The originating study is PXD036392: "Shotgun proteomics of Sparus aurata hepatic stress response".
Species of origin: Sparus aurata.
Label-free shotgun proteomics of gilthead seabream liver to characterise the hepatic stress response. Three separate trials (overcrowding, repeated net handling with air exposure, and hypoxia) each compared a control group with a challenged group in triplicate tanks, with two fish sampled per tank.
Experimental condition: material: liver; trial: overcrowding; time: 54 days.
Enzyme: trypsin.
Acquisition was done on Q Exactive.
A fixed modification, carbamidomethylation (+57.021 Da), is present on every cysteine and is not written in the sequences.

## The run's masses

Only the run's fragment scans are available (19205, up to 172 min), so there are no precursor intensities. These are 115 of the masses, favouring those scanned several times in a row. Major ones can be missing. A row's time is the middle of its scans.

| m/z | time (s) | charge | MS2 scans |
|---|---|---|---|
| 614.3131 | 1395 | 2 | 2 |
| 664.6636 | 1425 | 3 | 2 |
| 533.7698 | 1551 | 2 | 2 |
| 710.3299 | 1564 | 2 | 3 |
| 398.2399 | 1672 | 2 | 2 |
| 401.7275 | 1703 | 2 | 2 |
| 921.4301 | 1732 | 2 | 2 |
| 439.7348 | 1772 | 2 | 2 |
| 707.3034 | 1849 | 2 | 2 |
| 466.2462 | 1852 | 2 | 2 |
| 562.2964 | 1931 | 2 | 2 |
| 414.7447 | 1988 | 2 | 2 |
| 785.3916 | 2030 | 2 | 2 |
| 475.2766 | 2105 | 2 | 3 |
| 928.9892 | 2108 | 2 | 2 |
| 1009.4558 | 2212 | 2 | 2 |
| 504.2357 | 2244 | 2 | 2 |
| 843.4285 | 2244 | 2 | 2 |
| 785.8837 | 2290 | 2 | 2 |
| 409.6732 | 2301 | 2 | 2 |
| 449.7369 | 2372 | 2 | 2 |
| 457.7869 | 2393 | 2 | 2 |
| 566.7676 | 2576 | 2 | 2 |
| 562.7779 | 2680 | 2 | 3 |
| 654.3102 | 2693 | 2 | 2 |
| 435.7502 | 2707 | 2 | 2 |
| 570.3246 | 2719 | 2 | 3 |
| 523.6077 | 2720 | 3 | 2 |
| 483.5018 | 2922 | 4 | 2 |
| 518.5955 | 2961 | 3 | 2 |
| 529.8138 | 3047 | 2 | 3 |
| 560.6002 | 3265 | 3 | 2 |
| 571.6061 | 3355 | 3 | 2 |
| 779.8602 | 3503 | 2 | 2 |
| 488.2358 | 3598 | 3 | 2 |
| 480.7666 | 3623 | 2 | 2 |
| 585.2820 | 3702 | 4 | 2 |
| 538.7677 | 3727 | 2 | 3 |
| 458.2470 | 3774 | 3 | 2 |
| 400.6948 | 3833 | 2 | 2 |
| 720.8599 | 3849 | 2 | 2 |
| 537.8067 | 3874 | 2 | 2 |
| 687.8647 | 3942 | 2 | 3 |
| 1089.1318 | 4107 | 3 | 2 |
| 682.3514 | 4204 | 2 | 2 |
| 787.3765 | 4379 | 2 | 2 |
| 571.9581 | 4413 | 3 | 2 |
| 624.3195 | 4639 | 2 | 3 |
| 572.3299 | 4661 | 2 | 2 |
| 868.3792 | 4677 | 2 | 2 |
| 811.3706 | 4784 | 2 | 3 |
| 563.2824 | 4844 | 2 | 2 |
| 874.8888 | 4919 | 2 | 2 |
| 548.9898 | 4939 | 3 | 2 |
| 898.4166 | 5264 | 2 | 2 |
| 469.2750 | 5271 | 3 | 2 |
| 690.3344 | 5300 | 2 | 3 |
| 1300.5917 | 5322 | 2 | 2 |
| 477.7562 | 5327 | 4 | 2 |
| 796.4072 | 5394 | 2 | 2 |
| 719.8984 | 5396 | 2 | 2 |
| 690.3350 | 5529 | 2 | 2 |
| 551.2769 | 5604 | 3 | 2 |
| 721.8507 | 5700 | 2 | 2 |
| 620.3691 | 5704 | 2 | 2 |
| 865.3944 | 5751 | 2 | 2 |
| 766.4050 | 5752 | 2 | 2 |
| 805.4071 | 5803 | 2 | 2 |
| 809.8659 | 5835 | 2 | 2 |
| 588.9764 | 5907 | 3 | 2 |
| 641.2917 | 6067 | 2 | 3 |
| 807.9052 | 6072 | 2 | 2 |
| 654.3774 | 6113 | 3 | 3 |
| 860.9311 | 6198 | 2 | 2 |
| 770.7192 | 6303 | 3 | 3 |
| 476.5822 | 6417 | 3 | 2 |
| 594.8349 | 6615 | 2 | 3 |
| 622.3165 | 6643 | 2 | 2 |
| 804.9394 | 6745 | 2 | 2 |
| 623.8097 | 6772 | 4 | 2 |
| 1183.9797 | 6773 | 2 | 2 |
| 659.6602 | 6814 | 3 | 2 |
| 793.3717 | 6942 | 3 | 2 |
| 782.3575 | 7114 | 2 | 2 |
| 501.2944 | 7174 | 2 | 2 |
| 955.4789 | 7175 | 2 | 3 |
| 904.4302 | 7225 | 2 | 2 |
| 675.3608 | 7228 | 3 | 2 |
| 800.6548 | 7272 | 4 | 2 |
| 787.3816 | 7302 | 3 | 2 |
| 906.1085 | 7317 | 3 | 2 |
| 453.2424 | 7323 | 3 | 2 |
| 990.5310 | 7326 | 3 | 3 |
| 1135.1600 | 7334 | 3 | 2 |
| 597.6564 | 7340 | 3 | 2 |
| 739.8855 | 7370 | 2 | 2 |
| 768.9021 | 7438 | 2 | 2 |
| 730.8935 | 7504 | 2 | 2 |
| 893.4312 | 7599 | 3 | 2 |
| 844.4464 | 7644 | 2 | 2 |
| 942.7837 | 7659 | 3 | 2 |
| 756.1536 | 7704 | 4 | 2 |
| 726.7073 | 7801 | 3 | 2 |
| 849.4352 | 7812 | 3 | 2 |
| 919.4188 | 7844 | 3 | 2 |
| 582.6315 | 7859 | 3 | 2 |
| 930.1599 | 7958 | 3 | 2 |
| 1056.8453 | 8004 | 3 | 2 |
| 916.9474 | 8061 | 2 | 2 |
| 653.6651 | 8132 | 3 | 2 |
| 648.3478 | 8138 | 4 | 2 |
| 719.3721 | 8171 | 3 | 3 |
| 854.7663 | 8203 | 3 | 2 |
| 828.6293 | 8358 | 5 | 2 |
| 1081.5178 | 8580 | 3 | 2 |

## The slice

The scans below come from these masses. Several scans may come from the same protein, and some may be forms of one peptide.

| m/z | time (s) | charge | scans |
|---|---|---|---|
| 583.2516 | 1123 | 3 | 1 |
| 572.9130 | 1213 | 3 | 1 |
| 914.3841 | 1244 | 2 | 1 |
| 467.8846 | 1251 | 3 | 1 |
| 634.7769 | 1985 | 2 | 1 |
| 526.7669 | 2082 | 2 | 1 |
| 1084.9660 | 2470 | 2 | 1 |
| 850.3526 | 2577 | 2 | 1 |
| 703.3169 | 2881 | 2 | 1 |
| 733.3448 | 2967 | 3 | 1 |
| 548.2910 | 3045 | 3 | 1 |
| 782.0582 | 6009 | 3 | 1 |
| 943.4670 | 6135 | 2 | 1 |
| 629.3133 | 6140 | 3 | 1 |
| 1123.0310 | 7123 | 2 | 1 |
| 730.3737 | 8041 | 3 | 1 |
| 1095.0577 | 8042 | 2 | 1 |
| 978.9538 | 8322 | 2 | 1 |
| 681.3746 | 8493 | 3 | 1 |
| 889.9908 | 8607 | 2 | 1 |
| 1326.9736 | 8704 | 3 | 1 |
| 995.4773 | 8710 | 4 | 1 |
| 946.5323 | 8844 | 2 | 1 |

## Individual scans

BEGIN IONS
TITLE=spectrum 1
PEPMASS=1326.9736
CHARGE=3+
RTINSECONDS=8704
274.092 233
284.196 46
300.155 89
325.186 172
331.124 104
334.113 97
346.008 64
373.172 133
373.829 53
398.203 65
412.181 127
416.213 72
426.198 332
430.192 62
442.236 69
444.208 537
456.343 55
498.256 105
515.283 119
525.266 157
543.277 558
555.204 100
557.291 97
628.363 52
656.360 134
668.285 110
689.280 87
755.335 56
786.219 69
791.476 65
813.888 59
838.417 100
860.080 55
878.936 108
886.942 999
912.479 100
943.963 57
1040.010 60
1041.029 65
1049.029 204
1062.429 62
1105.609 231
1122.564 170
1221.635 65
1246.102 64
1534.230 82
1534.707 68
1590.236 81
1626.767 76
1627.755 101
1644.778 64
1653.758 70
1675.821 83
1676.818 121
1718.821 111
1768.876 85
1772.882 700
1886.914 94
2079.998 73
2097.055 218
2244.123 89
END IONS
Identified fragments: 886.942 -> y15(2+); 1772.882 -> y15; 543.277 -> b6; 444.208 -> b5; 426.198 -> b5-18; 1105.609 -> y9; 2097.055 -> y18; 1049.029 -> y18(2+); 325.186 -> int PLN; 1122.564 -> y19(2+); 525.266 -> b6-18; 656.360 -> b7; 373.172 -> b4; 1676.818 -> y14 M+1; 515.283 -> a6; 1718.821 -> y29(2+); 668.285 -> int PPTEQD; 838.417 -> y14(2+); 912.479 -> b9; 1886.914 -> y16; 300.155 -> int DLA; 2244.123 -> y19; 1675.821 -> y14; 1534.230 -> y26(2+); 416.213 -> a5; 1653.758 -> y28-17(2+); 791.476 -> y6; 943.963 -> y16(2+); 628.363 -> a7; 284.196 -> int LAV
Putative IDs:
1. SGDLAVIQQGEEYVMDFPLNPPTEQDANEFRDIIK (prob. 0.90)
Protein: Phenazine biosynthesis like protein domain containing (PBLD, A0A671YQH4)

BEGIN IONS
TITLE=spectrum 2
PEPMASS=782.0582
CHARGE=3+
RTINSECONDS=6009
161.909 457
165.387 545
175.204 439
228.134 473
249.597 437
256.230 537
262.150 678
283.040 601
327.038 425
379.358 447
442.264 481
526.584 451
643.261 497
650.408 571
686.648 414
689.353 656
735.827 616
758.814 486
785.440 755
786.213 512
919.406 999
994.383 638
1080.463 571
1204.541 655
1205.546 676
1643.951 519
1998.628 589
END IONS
Identified fragments: 919.406 -> y8; 785.440 -> b7; 262.150 -> y2; 1205.546 -> y11 M+1; 689.353 -> y6; 1204.541 -> y11
Putative IDs:
1. KLESDLVQVQGEVDDAVQESR (prob. 0.90)
Protein: Myosin heavy chain, fast skeletal muscle-like (LOC115575703, A0A671XKX0)

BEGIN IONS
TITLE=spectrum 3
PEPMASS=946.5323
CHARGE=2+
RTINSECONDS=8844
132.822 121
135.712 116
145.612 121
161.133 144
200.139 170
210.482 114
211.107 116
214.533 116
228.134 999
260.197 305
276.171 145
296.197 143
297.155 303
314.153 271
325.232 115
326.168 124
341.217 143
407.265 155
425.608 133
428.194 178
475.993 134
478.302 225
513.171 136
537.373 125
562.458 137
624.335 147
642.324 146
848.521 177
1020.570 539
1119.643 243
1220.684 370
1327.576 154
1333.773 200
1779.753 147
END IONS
Identified fragments: 228.134 -> b2; 1020.570 -> y10; 1220.684 -> y12; 260.197 -> y2; 1119.643 -> y11; 478.302 -> y4; 1333.773 -> y13; 848.521 -> y8; 200.139 -> a2; 407.265 -> y3; 276.171 -> int FK; 341.217 -> b3; 211.107 -> b2-17
Putative IDs:
1. INLSMLTVGDGVTLAFKL (prob. 0.99)
Protein: Catechol-O-methyltransferase domain containing 1 (COMTD1, A0A671WL19)

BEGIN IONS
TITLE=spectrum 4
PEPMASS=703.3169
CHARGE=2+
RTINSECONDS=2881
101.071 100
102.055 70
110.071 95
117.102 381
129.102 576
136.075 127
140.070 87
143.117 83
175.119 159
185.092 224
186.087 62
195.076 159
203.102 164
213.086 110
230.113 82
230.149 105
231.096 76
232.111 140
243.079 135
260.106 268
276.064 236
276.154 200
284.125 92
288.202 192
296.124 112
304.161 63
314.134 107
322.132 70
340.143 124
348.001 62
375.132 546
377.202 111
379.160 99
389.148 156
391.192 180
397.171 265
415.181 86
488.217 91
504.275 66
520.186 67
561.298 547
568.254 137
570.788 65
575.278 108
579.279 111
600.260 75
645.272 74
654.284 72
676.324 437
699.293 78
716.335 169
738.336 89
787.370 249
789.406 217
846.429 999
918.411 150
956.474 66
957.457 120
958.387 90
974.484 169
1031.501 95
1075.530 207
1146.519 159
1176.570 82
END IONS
Identified fragments: 375.132 -> b3; 260.106 -> b2; 787.370 -> y7; 276.154 -> y2; 716.335 -> y6; 1146.519 -> y10; 389.148 -> int CDL; 918.411 -> y8; 232.111 -> a2; 340.143 -> int MAH; 377.202 -> y3; 579.279 -> y5; 1031.501 -> y9; 110.071 -> Imm-H; 488.217 -> b4; 958.387 -> b8; 645.272 -> y11-17(2+); 102.055 -> Imm-E; 520.186 -> int CDLM
Putative IDs:
1. VCDLMAHMATKE (prob. 0.99)
Protein: Glyceraldehyde-3-phosphate dehydrogenase (GAPDH, A0A671WIK2)
Likely interfering peptide: ETTTQGLDGLSER [z=2] - 175.119 -> y1; 231.096 -> b2; 304.161 -> y2; 391.192 -> y3; 504.275 -> y4; 561.298 -> y5; 676.324 -> y6; 789.406 -> y7; 846.429 -> y8; 974.484 -> y9; 1075.530 -> y10

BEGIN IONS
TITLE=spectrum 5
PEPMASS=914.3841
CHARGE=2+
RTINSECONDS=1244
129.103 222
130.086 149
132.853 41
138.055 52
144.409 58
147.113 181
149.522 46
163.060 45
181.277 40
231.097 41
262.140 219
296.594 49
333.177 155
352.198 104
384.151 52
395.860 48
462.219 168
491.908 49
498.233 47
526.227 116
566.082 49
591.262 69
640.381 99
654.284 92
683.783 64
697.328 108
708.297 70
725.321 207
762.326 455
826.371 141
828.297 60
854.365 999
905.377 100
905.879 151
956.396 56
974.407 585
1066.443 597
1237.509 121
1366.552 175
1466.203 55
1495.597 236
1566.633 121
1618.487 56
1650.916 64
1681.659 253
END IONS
Identified fragments: 854.365 -> b7; 1066.443 -> b9; 974.407 -> y9; 762.326 -> y7; 1681.659 -> b15; 1495.597 -> b13; 129.103 -> y1-18; 262.140 -> y2; 725.321 -> b6; 147.113 -> y1; 1366.552 -> b12; 462.219 -> y4; 333.177 -> y3; 905.879 -> p-17(2+); 130.086 -> y1-17; 826.371 -> a7; 1237.509 -> b11; 1566.633 -> b14; 526.227 -> b4; 697.328 -> a6; 905.377 -> p-18(2+); 654.284 -> b5; 708.297 -> b6-17; 591.262 -> y5; 683.783 -> b12(2+); 956.396 -> y9-18; 384.151 -> int PDGN; 498.233 -> a4
Putative IDs:
1. (pyro)-QREEQAEPDGNEEADK (prob. 0.99)
Protein: Myosin heavy chain, fast skeletal muscle-like (LOC115575703, A0A671XKX0)

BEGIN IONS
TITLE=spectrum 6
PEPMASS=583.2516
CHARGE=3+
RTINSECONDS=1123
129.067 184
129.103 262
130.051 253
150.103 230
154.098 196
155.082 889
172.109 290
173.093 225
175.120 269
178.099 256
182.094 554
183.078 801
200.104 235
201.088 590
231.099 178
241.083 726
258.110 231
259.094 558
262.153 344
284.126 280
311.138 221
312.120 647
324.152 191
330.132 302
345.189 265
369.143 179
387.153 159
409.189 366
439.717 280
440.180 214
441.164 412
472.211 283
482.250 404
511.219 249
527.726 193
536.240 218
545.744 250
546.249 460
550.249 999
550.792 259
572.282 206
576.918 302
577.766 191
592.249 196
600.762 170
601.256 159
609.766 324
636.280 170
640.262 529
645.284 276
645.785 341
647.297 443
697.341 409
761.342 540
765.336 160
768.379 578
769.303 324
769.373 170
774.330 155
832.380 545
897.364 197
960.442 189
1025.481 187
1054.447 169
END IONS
Identified fragments: 183.078 -> b2-17; 241.083 -> int EE-18; 312.120 -> b3-17; 201.088 -> int AE; 768.379 -> y7-64; 259.094 -> int EE; 182.094 -> b2-18; 832.380 -> y7; 761.342 -> y6; 640.262 -> b6-18; 546.249 -> y4; 647.297 -> y5; 441.164 -> b4-17; 697.341 -> y6-64; 482.250 -> y4-64; 409.189 -> y3; 262.153 -> y2; 645.785 -> y11(2+) M+1; 609.766 -> y10(2+); 769.303 -> b7-18; 330.132 -> int AEE; 576.918 -> p-18(3+); 172.109 -> a2; 472.211 -> y8-17(2+); 645.284 -> y11(2+); 175.120 -> y1; 345.189 -> y3-64; 511.219 -> b5-18; 200.104 -> b2; 258.110 -> int EQ; 173.093 -> int AE-28; 311.138 -> b3-18; 536.240 -> y9-18(2+); 440.180 -> b4-18; 897.364 -> b8-18; 324.152 -> y5(2+); 577.766 -> y10-64(2+); 960.442 -> y8; 1025.481 -> y9-64; 369.143 -> int EEQ-18; 231.099 -> int EE-28; 600.762 -> y10-18(2+); 636.280 -> y11-18(2+); 387.153 -> int EEQ; 601.256 -> y10-17(2+); 774.330 -> y13(2+)
Putative IDs:
1. QAEEAEEQANTHM(ox)SR isolated at M+1 (prob. 0.99)
Protein: Myosin heavy chain, fast skeletal muscle-like (LOC115575703, A0A671XKX0)

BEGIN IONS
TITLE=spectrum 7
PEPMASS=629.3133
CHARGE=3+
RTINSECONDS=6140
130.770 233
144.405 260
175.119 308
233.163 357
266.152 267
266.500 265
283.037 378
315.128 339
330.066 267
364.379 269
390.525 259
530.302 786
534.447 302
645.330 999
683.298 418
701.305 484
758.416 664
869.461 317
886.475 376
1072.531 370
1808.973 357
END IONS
Identified fragments: 645.330 -> y5; 530.302 -> y4; 758.416 -> y6; 701.305 -> b7; 683.298 -> b7-18; 886.475 -> y7; 1072.531 -> y9; 315.128 -> b3; 869.461 -> y7-17; 175.119 -> y1
Putative IDs:
1. QADSVAELGEQIDNLQR (prob. 0.99)
Protein: Myosin heavy chain, fast skeletal muscle-like (LOC115575703, A0A671XKX0)

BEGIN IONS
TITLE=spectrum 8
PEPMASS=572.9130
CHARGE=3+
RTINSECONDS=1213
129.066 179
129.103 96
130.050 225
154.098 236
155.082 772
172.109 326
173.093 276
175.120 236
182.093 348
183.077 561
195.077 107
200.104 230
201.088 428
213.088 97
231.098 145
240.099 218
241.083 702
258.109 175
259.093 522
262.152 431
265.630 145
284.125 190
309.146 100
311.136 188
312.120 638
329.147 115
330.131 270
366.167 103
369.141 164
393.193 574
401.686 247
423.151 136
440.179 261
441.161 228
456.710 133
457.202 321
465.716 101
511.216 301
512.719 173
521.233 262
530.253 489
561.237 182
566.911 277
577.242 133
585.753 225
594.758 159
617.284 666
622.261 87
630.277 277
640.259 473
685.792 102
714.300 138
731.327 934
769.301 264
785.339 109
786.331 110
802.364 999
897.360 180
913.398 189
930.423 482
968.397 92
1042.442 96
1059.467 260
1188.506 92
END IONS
Identified fragments: 802.364 -> y7; 731.327 -> y6; 241.083 -> int EE-18; 617.284 -> y5; 312.120 -> b3-17; 393.193 -> y3; 183.077 -> b2-17; 259.093 -> int EE; 530.253 -> y4; 930.423 -> y8; 640.259 -> b6-18; 262.152 -> y2; 201.088 -> int AE; 182.093 -> b2-18; 172.109 -> a2; 457.202 -> y8-17(2+); 511.216 -> b5-18; 566.911 -> p-18(3+); 630.277 -> y11(2+); 173.093 -> int AE-28; 330.131 -> int AEE; 769.301 -> b7-18; 521.233 -> y9-18(2+); 440.179 -> b4-18; 1059.467 -> y9; 401.686 -> y7(2+); 175.120 -> y1; 200.104 -> b2; 441.161 -> b4-17; 585.753 -> y10-18(2+); 240.099 -> int EQ-18; 913.398 -> y8-17; 311.136 -> b3-18; 897.360 -> b8-18; 258.109 -> int EQ; 594.758 -> y10(2+); 231.098 -> int EE-28; 265.630 -> y4(2+); 714.300 -> y6-17; 456.710 -> y8-18(2+); 329.147 -> b3; 786.331 -> y14-17(2+); 785.339 -> y7-17; 366.167 -> y6(2+); 685.792 -> y12-18(2+); 465.716 -> y8(2+); 309.146 -> y5(2+); 1042.442 -> y9-17; 968.397 -> b9-18; 1188.506 -> y10
Putative IDs:
1. QAEEAEEQANSHMSR (prob. 0.99)
Protein: a variant or close relative of Myosin heavy chain, fast skeletal muscle-like (LOC115575703, A0A671XKX0)

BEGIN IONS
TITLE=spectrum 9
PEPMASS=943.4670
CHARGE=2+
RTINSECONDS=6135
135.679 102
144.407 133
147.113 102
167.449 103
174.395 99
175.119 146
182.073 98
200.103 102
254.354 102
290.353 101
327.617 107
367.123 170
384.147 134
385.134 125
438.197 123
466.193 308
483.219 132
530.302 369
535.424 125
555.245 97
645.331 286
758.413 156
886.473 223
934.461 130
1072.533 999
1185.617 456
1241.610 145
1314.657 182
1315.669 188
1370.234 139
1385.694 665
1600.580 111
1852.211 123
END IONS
Same neutral mass as scan 7, at another charge and at about the same time. The peaks in common include that scan's y1, y4, y5, y6, y7 and y9.
Identified fragments: 1072.533 -> y9; 1385.694 -> y12; 1185.617 -> y10; 530.302 -> y4; 645.331 -> y5; 886.473 -> y7; 1315.669 -> y11 M+1; 1314.657 -> y11; 758.413 -> y6; 175.119 -> y1; 1241.610 -> b12; 384.147 -> b4-18; 483.219 -> b5-18; 934.461 -> p-18(2+); 385.134 -> b4-17; 200.103 -> b2; 555.245 -> b6-17
Putative IDs:
1. QADSVAELGEQIDNLQR (prob. 0.99)
Protein: Myosin heavy chain, fast skeletal muscle-like (LOC115575703, A0A671XKX0)

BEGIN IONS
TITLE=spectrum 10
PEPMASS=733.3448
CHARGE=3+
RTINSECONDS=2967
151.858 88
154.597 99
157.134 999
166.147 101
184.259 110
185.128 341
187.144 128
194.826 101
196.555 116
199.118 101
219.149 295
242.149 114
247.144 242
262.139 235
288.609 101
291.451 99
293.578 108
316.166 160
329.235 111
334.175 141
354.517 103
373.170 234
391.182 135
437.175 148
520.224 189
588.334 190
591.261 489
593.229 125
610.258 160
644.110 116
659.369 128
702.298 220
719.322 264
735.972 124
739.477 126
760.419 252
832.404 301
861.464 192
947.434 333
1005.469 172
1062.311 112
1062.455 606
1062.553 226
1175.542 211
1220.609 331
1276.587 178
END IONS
Identified fragments: 157.134 -> a2; 1062.455 -> y9; 591.261 -> y5; 185.128 -> b2; 947.434 -> y8; 832.404 -> y7; 719.322 -> y6; 262.139 -> y2; 373.170 -> y3-18; 702.298 -> y6-17; 1175.542 -> y10; 520.224 -> y4; 1276.587 -> y11; 1005.469 -> b9-18; 391.182 -> y3; 242.149 -> int LQ
Putative IDs:
1. ALQESHQQTLDDLQAEEDK (prob. 0.99)
Protein: Myosin heavy chain, fast skeletal muscle-like (LOC115575703, A0A671XKX0)

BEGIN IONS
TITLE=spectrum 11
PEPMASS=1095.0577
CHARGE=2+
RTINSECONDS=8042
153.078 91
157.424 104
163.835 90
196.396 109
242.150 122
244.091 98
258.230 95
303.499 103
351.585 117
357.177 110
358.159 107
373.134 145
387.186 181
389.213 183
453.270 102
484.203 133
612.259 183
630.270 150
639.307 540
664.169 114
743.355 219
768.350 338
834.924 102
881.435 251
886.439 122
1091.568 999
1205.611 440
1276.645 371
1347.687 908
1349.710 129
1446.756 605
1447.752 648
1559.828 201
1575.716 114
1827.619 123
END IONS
Identified fragments: 1091.568 -> y10; 1347.687 -> y13; 1447.752 -> y14 M+1; 1446.756 -> y14; 639.307 -> y6; 1205.611 -> y11; 1276.645 -> y12; 768.350 -> y7; 881.435 -> y8; 743.355 -> b7; 1559.828 -> y15; 389.213 -> y4; 612.259 -> b6-18; 387.186 -> b4; 630.270 -> b6; 373.134 -> int EDQ; 484.203 -> b5-18; 242.150 -> int QI; 357.177 -> int DQI; 358.159 -> int LED; 453.270 -> int PLLE; 244.091 -> int DQ
Putative IDs:
1. GSLEDQIVAANPLLESYGNAK (prob. 0.99)
Protein: a variant or close relative of Myosin heavy chain, fast skeletal muscle-like (LOC115575703, A0A671XKX0)

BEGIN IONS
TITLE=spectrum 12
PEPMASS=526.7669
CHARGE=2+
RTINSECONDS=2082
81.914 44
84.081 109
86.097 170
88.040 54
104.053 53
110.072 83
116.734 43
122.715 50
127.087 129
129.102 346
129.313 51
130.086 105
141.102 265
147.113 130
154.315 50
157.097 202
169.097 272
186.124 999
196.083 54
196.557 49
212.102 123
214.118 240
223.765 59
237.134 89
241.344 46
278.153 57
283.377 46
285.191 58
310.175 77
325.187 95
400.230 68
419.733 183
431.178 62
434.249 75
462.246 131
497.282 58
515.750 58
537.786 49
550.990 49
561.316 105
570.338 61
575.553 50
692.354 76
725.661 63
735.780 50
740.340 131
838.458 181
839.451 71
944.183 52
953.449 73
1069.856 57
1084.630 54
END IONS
Identified fragments: 186.124 -> a3; 129.102 -> a2; 214.118 -> b3; 157.097 -> b2; 740.340 -> y6; 147.113 -> y1; 84.081 -> Imm-K-17; 130.086 -> y1-17; 310.175 -> y2; 953.449 -> y9; 431.178 -> int VDDT; 88.040 -> Imm-D
Putative IDs:
1. VGGVDDTVYK (prob. 0.99)
Protein: US22 family protein (LOC115579149, A0A671UJX4)

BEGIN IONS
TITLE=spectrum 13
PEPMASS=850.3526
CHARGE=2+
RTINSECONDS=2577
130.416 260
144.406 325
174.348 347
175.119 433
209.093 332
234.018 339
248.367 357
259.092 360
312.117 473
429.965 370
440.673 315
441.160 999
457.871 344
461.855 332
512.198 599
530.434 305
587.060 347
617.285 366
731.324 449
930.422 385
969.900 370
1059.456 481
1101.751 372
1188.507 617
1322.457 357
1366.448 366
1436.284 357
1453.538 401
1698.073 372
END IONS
Compared with scan 8, this peptide measures about 17.03 Da lighter. Shared peaks include scan 8's y1, y5, y6, y8, y9 and y10. Moved by the same mass: that scan's b3 to 312.117.
Identified fragments: 441.160 -> b4; 1188.507 -> y10; 512.198 -> b5; 1059.456 -> y9; 312.117 -> b3; 731.324 -> y6; 175.119 -> y1; 930.422 -> y8; 617.285 -> y5; 259.092 -> int EE
Putative IDs:
1. (pyro)-QAEEAEEQANSHMSR (prob. 0.99)
Protein: a variant or close relative of Myosin heavy chain, fast skeletal muscle-like (LOC115575703, A0A671XKX0)

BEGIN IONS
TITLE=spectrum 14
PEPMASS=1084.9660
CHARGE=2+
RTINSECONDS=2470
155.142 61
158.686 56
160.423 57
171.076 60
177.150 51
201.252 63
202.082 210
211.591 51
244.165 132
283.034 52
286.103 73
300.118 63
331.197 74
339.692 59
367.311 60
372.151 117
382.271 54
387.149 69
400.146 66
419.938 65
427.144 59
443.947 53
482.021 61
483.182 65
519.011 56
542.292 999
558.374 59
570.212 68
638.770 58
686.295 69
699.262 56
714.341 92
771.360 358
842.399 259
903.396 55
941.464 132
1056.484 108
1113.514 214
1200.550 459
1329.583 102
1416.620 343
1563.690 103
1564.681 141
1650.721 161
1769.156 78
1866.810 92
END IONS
Identified fragments: 542.292 -> y5; 1200.550 -> y13; 771.360 -> y8; 1416.620 -> y15; 842.399 -> y9; 1113.514 -> y12; 202.082 -> b2; 1650.721 -> y17; 1564.681 -> y16 M+1; 941.464 -> y10; 244.165 -> y2; 372.151 -> b4-18; 1056.484 -> y11; 1563.690 -> y16; 1329.583 -> y14; 1866.810 -> y19; 714.341 -> y7; 331.197 -> y3; 286.103 -> b3-17
Putative IDs:
1. NSTSESFSESGDVAGGDPNSPK (prob. 0.99)
Protein: Programmed cell death protein 4 (pdcd4a, A0A671X7B3)

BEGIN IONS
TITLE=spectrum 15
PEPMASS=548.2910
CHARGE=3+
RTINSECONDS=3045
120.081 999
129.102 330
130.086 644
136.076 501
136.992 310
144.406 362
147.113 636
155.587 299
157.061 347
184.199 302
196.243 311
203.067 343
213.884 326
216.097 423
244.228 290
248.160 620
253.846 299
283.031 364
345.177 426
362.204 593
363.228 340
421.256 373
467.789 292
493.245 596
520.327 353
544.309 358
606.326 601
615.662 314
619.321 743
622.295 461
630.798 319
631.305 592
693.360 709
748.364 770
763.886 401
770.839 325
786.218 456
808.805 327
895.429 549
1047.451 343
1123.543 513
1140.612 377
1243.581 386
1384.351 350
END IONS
Identified fragments: 693.360 -> y6; 130.086 -> y1-17; 147.113 -> y1; 248.160 -> y2; 606.326 -> y5; 493.245 -> y4; 362.204 -> y3; 1123.543 -> y10; 622.295 -> y11-17(2+); 345.177 -> y3-17; 763.886 -> y14-17(2+); 1243.581 -> y11-17; 421.256 -> int GLLH; 520.327 -> b5; 129.102 -> a2; 630.798 -> y11(2+)
Putative IDs:
1. VGLLHSQNTSLMNTK (prob. 0.99)
Protein: Myosin heavy chain, fast skeletal muscle-like (LOC115575703, A0A671XKX0)

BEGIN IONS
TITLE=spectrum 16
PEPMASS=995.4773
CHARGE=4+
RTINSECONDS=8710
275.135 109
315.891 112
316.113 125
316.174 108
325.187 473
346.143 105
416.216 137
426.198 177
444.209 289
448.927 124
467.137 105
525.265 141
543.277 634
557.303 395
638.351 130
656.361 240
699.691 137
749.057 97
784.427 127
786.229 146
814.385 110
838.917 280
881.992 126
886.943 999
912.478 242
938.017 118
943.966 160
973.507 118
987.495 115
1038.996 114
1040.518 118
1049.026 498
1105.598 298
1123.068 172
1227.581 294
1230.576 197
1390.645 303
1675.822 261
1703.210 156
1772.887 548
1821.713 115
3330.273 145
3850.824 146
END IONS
Same neutral mass as scan 1, at another charge and at about the same time. The peaks in common include scan 1's b7, b9, y9, y14, y15, y15(2+), y16(2+) and y18(2+).
Identified fragments: 886.943 -> y15(2+); 543.277 -> b6; 1772.887 -> y15; 1049.026 -> y18(2+); 325.187 -> int PLN; 1390.645 -> b13; 1105.598 -> y9; 1227.581 -> b12; 444.209 -> b5; 1675.822 -> y14; 912.478 -> b9; 656.361 -> b7; 426.198 -> b5-18; 943.966 -> y16(2+); 525.265 -> b6-18; 416.216 -> a5; 699.691 -> y18(3+); 638.351 -> b7-18; 784.427 -> b8; 316.113 -> int GEE; 1040.518 -> y18-17(2+); 346.143 -> int VMD
Putative IDs:
1. SGDLAVIQQGEEYVMDFPLNPPTEQDANEFRDIIK (prob. 0.90)
Protein: Phenazine biosynthesis like protein domain containing (PBLD, A0A671YQH4)

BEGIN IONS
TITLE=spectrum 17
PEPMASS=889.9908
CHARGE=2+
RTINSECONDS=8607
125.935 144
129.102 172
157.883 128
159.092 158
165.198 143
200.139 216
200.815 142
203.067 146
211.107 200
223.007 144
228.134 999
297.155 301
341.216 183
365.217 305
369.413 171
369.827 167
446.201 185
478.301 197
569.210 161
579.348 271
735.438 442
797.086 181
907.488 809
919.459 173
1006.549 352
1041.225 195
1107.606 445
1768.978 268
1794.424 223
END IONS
Relative to scan 3, the neutral mass is about 113.08 Da lighter. The peaks in common include scan 3's b2 and b3. Shifted by that mass: scan 3's y4 to 365.217 (y3 here), y8 to 735.438 (y7 here), y10 to 907.488 (y9 here), y11 to 1006.549 (y10 here), y12 to 1107.606 (y11 here).
Identified fragments: 228.134 -> b2; 907.488 -> y9; 1107.606 -> y11; 735.438 -> y7; 1006.549 -> y10; 365.217 -> y3; 579.348 -> y5; 200.139 -> a2; 211.107 -> b2-17; 478.301 -> y4; 341.216 -> b3; 129.102 -> y1-18
Putative IDs:
1. INLSMLTVGDGVTLAFK (prob. 0.99)
Protein: Catechol-O-methyltransferase domain containing 1 (COMTD1, A0A671WL19)

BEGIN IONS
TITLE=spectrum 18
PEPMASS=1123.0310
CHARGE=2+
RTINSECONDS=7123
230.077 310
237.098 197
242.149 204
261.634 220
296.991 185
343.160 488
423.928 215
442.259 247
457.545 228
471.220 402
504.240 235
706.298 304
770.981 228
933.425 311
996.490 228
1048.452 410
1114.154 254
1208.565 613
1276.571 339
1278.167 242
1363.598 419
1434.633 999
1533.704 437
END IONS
Identified fragments: 1434.633 -> y13; 343.160 -> b3; 1533.704 -> y14; 1363.598 -> y12; 1048.452 -> y9; 471.220 -> b4; 1276.571 -> y11; 933.425 -> y8; 230.077 -> b2; 706.298 -> y6; 504.240 -> y4; 242.149 -> int LQ
Putative IDs:
1. NDLQLQVASEVDNLSDAEER (prob. 0.99)
Protein: Myosin heavy chain, fast skeletal muscle-like (LOC115575703, A0A671XKX0)

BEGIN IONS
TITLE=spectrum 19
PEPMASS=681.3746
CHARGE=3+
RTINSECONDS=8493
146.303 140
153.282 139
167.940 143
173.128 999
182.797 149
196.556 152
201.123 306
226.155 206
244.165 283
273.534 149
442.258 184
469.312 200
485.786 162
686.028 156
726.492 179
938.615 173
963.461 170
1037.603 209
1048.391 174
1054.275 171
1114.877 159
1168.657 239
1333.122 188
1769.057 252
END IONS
Identified fragments: 173.128 -> a2; 201.123 -> b2; 244.165 -> y2; 1168.657 -> y10; 1037.603 -> y9; 226.155 -> y2-18; 469.312 -> y4
Putative IDs:
1. SLAEFVNIMNNLNLPKPK (prob. 0.90)
Protein: Persulfide dioxygenase ETHE1, mitochondrial (ETHE1, A0A671Y3J4)

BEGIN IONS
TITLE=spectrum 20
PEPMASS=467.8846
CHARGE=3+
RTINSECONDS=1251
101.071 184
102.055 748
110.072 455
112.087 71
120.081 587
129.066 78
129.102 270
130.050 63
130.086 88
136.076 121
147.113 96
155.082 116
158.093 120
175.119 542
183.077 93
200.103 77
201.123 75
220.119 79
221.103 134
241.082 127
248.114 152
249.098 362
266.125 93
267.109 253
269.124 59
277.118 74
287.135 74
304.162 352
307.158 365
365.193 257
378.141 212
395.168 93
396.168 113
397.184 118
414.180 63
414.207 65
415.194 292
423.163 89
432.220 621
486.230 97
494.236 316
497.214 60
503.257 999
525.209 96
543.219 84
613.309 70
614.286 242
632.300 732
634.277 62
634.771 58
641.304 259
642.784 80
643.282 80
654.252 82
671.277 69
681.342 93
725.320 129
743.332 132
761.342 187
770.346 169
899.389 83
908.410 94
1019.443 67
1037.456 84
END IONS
Identified fragments: 503.257 -> y4; 102.055 -> Imm-E; 632.300 -> y5; 432.220 -> y3; 120.081 -> Imm-F; 175.119 -> y1; 110.072 -> Imm-H; 249.098 -> int HE-18; 304.162 -> y2; 494.236 -> b4; 415.194 -> y3-17; 641.304 -> b5; 365.193 -> b3; 267.109 -> int HE; 614.286 -> y5-18; 761.342 -> y6; 101.071 -> Imm-Q; 770.346 -> b6; 743.332 -> y6-18; 158.093 -> y1-17; 396.168 -> int HEF-18; 486.230 -> y4-17; 908.410 -> y7; 266.125 -> int QH; 395.168 -> int QHE; 1037.456 -> y8; 543.219 -> int HEFE; 899.389 -> b7; 642.784 -> y10-18(2+); 643.282 -> y10-17(2+); 200.103 -> int AQ; 277.118 -> int EF; 287.135 -> y2-17; 112.087 -> Imm-R-17; 613.309 -> a5; 1019.443 -> y8-18; 414.207 -> y3-18; 414.180 -> int HEF
Putative IDs:
1. VQHEFEEAQER (prob. 0.99)
Protein: Myosin heavy chain, fast skeletal muscle-like (LOC115575703, A0A671XKX0)

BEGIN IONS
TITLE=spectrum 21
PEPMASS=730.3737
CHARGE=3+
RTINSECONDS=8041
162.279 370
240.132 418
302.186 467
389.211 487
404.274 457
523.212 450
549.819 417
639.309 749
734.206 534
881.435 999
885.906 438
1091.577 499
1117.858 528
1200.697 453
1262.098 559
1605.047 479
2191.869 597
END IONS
Same neutral mass as scan 11, in a different charge state and at about the same time. The peaks in common include that scan's y4, y6, y8 and y10.
Identified fragments: 881.435 -> y8; 639.309 -> y6; 1091.577 -> y10; 389.211 -> y4; 240.132 -> b3-18
Putative IDs:
1. GSLEDQIVAANPLLESYGNAK (prob. 0.60)
Protein: a variant or close relative of Myosin heavy chain, fast skeletal muscle-like (LOC115575703, A0A671XKX0), if the peptide is right

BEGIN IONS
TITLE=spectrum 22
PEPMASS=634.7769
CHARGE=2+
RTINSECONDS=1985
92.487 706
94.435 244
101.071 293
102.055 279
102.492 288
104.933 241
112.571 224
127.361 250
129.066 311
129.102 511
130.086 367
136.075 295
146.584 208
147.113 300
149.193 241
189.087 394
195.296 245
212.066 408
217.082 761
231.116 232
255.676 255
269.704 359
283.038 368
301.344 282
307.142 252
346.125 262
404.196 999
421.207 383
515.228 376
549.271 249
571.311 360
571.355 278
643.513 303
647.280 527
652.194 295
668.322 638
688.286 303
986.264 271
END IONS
Identified fragments: 404.196 -> y3; 217.082 -> b2; 647.280 -> y5; 129.102 -> y1-18; 189.087 -> a2; 515.228 -> y4-17; 130.086 -> y1-17; 147.113 -> y1; 136.075 -> Imm-Y; 101.071 -> Imm-Q; 102.055 -> Imm-E; 346.125 -> b3; 307.142 -> y2
Putative IDs:
1. TDEYLDQPCK (prob. 0.99)
Protein: Rab GDP dissociation inhibitor (GDI2, A0A671WSN2)

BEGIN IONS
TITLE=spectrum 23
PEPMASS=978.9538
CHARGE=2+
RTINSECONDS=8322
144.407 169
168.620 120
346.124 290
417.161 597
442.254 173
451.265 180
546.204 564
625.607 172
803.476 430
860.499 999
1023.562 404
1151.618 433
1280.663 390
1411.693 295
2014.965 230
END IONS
Identified fragments: 860.499 -> y8; 417.161 -> b4; 546.204 -> b5; 1151.618 -> y10; 803.476 -> y7; 1023.562 -> y9; 1280.663 -> y11; 1411.693 -> y12; 346.124 -> b3; 451.265 -> y3
Putative IDs:
1. (ac)-STDAEMEQYGPAAIYLR (prob. 0.99)
Protein: a variant or close relative of Myosin heavy chain, fast skeletal muscle-like (LOC115575703, A0A671XKX0)

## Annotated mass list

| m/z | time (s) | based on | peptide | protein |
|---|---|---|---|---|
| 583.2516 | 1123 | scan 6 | QAEEAEEQANTHM(ox)SR isolated at M+1 | Myosin heavy chain, fast skeletal muscle-like (A0A671XKX0) |
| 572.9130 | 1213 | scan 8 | QAEEAEEQANSHMSR | a variant or close relative of Myosin heavy chain, fast skeletal muscle-like (A0A671XKX0) |
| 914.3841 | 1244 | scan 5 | (pyro)-QREEQAEPDGNEEADK | Myosin heavy chain, fast skeletal muscle-like (A0A671XKX0) |
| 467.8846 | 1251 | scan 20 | VQHEFEEAQER | Myosin heavy chain, fast skeletal muscle-like (A0A671XKX0) |
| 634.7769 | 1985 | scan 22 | TDEYLDQPCK | GDI2 |
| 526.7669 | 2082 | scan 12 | VGGVDDTVYK | US22 family protein (A0A671UJX4) |
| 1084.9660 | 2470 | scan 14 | NSTSESFSESGDVAGGDPNSPK | pdcd4a |
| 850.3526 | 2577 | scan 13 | (pyro)-QAEEAEEQANSHMSR | a variant or close relative of Myosin heavy chain, fast skeletal muscle-like (A0A671XKX0) |
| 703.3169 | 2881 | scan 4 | VCDLMAHMATKE | GAPDH |
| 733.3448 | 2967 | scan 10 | ALQESHQQTLDDLQAEEDK | Myosin heavy chain, fast skeletal muscle-like (A0A671XKX0) |
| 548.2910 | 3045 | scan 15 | VGLLHSQNTSLMNTK | Myosin heavy chain, fast skeletal muscle-like (A0A671XKX0) |
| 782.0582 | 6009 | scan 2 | KLESDLVQVQGEVDDAVQESR | Myosin heavy chain, fast skeletal muscle-like (A0A671XKX0) |
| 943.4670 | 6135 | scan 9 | QADSVAELGEQIDNLQR | Myosin heavy chain, fast skeletal muscle-like (A0A671XKX0) |
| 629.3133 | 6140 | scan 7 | QADSVAELGEQIDNLQR | Myosin heavy chain, fast skeletal muscle-like (A0A671XKX0) |
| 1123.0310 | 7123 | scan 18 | NDLQLQVASEVDNLSDAEER | Myosin heavy chain, fast skeletal muscle-like (A0A671XKX0) |
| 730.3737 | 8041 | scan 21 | GSLEDQIVAANPLLESYGNAK (uncertain) | a variant or close relative of Myosin heavy chain, fast skeletal muscle-like (A0A671XKX0), if the peptide is right |
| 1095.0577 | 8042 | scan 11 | GSLEDQIVAANPLLESYGNAK | a variant or close relative of Myosin heavy chain, fast skeletal muscle-like (A0A671XKX0) |
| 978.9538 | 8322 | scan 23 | (ac)-STDAEMEQYGPAAIYLR | a variant or close relative of Myosin heavy chain, fast skeletal muscle-like (A0A671XKX0) |
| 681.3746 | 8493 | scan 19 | SLAEFVNIMNNLNLPKPK | ETHE1 |
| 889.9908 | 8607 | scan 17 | INLSMLTVGDGVTLAFK | COMTD1 |
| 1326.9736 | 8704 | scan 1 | SGDLAVIQQGEEYVMDFPLNPPTEQDANEFRDIIK | PBLD |
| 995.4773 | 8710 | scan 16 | SGDLAVIQQGEEYVMDFPLNPPTEQDANEFRDIIK | PBLD |
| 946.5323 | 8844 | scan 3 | INLSMLTVGDGVTLAFKL | COMTD1 |

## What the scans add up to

- Scans 2, 5, 6, 7, 8, 9, 10, 11, 13, 15, 18, 20 and 23: 11 peptides of Myosin heavy chain, fast skeletal muscle-like (LOC115575703, A0A671XKX0) or of its close relatives. Scan 21 may belong here too.
- Scans 3 and 17: 2 peptides of Catechol-O-methyltransferase domain containing 1 (COMTD1, A0A671WL19). These scans cover residues 240-257 of its 257 residues.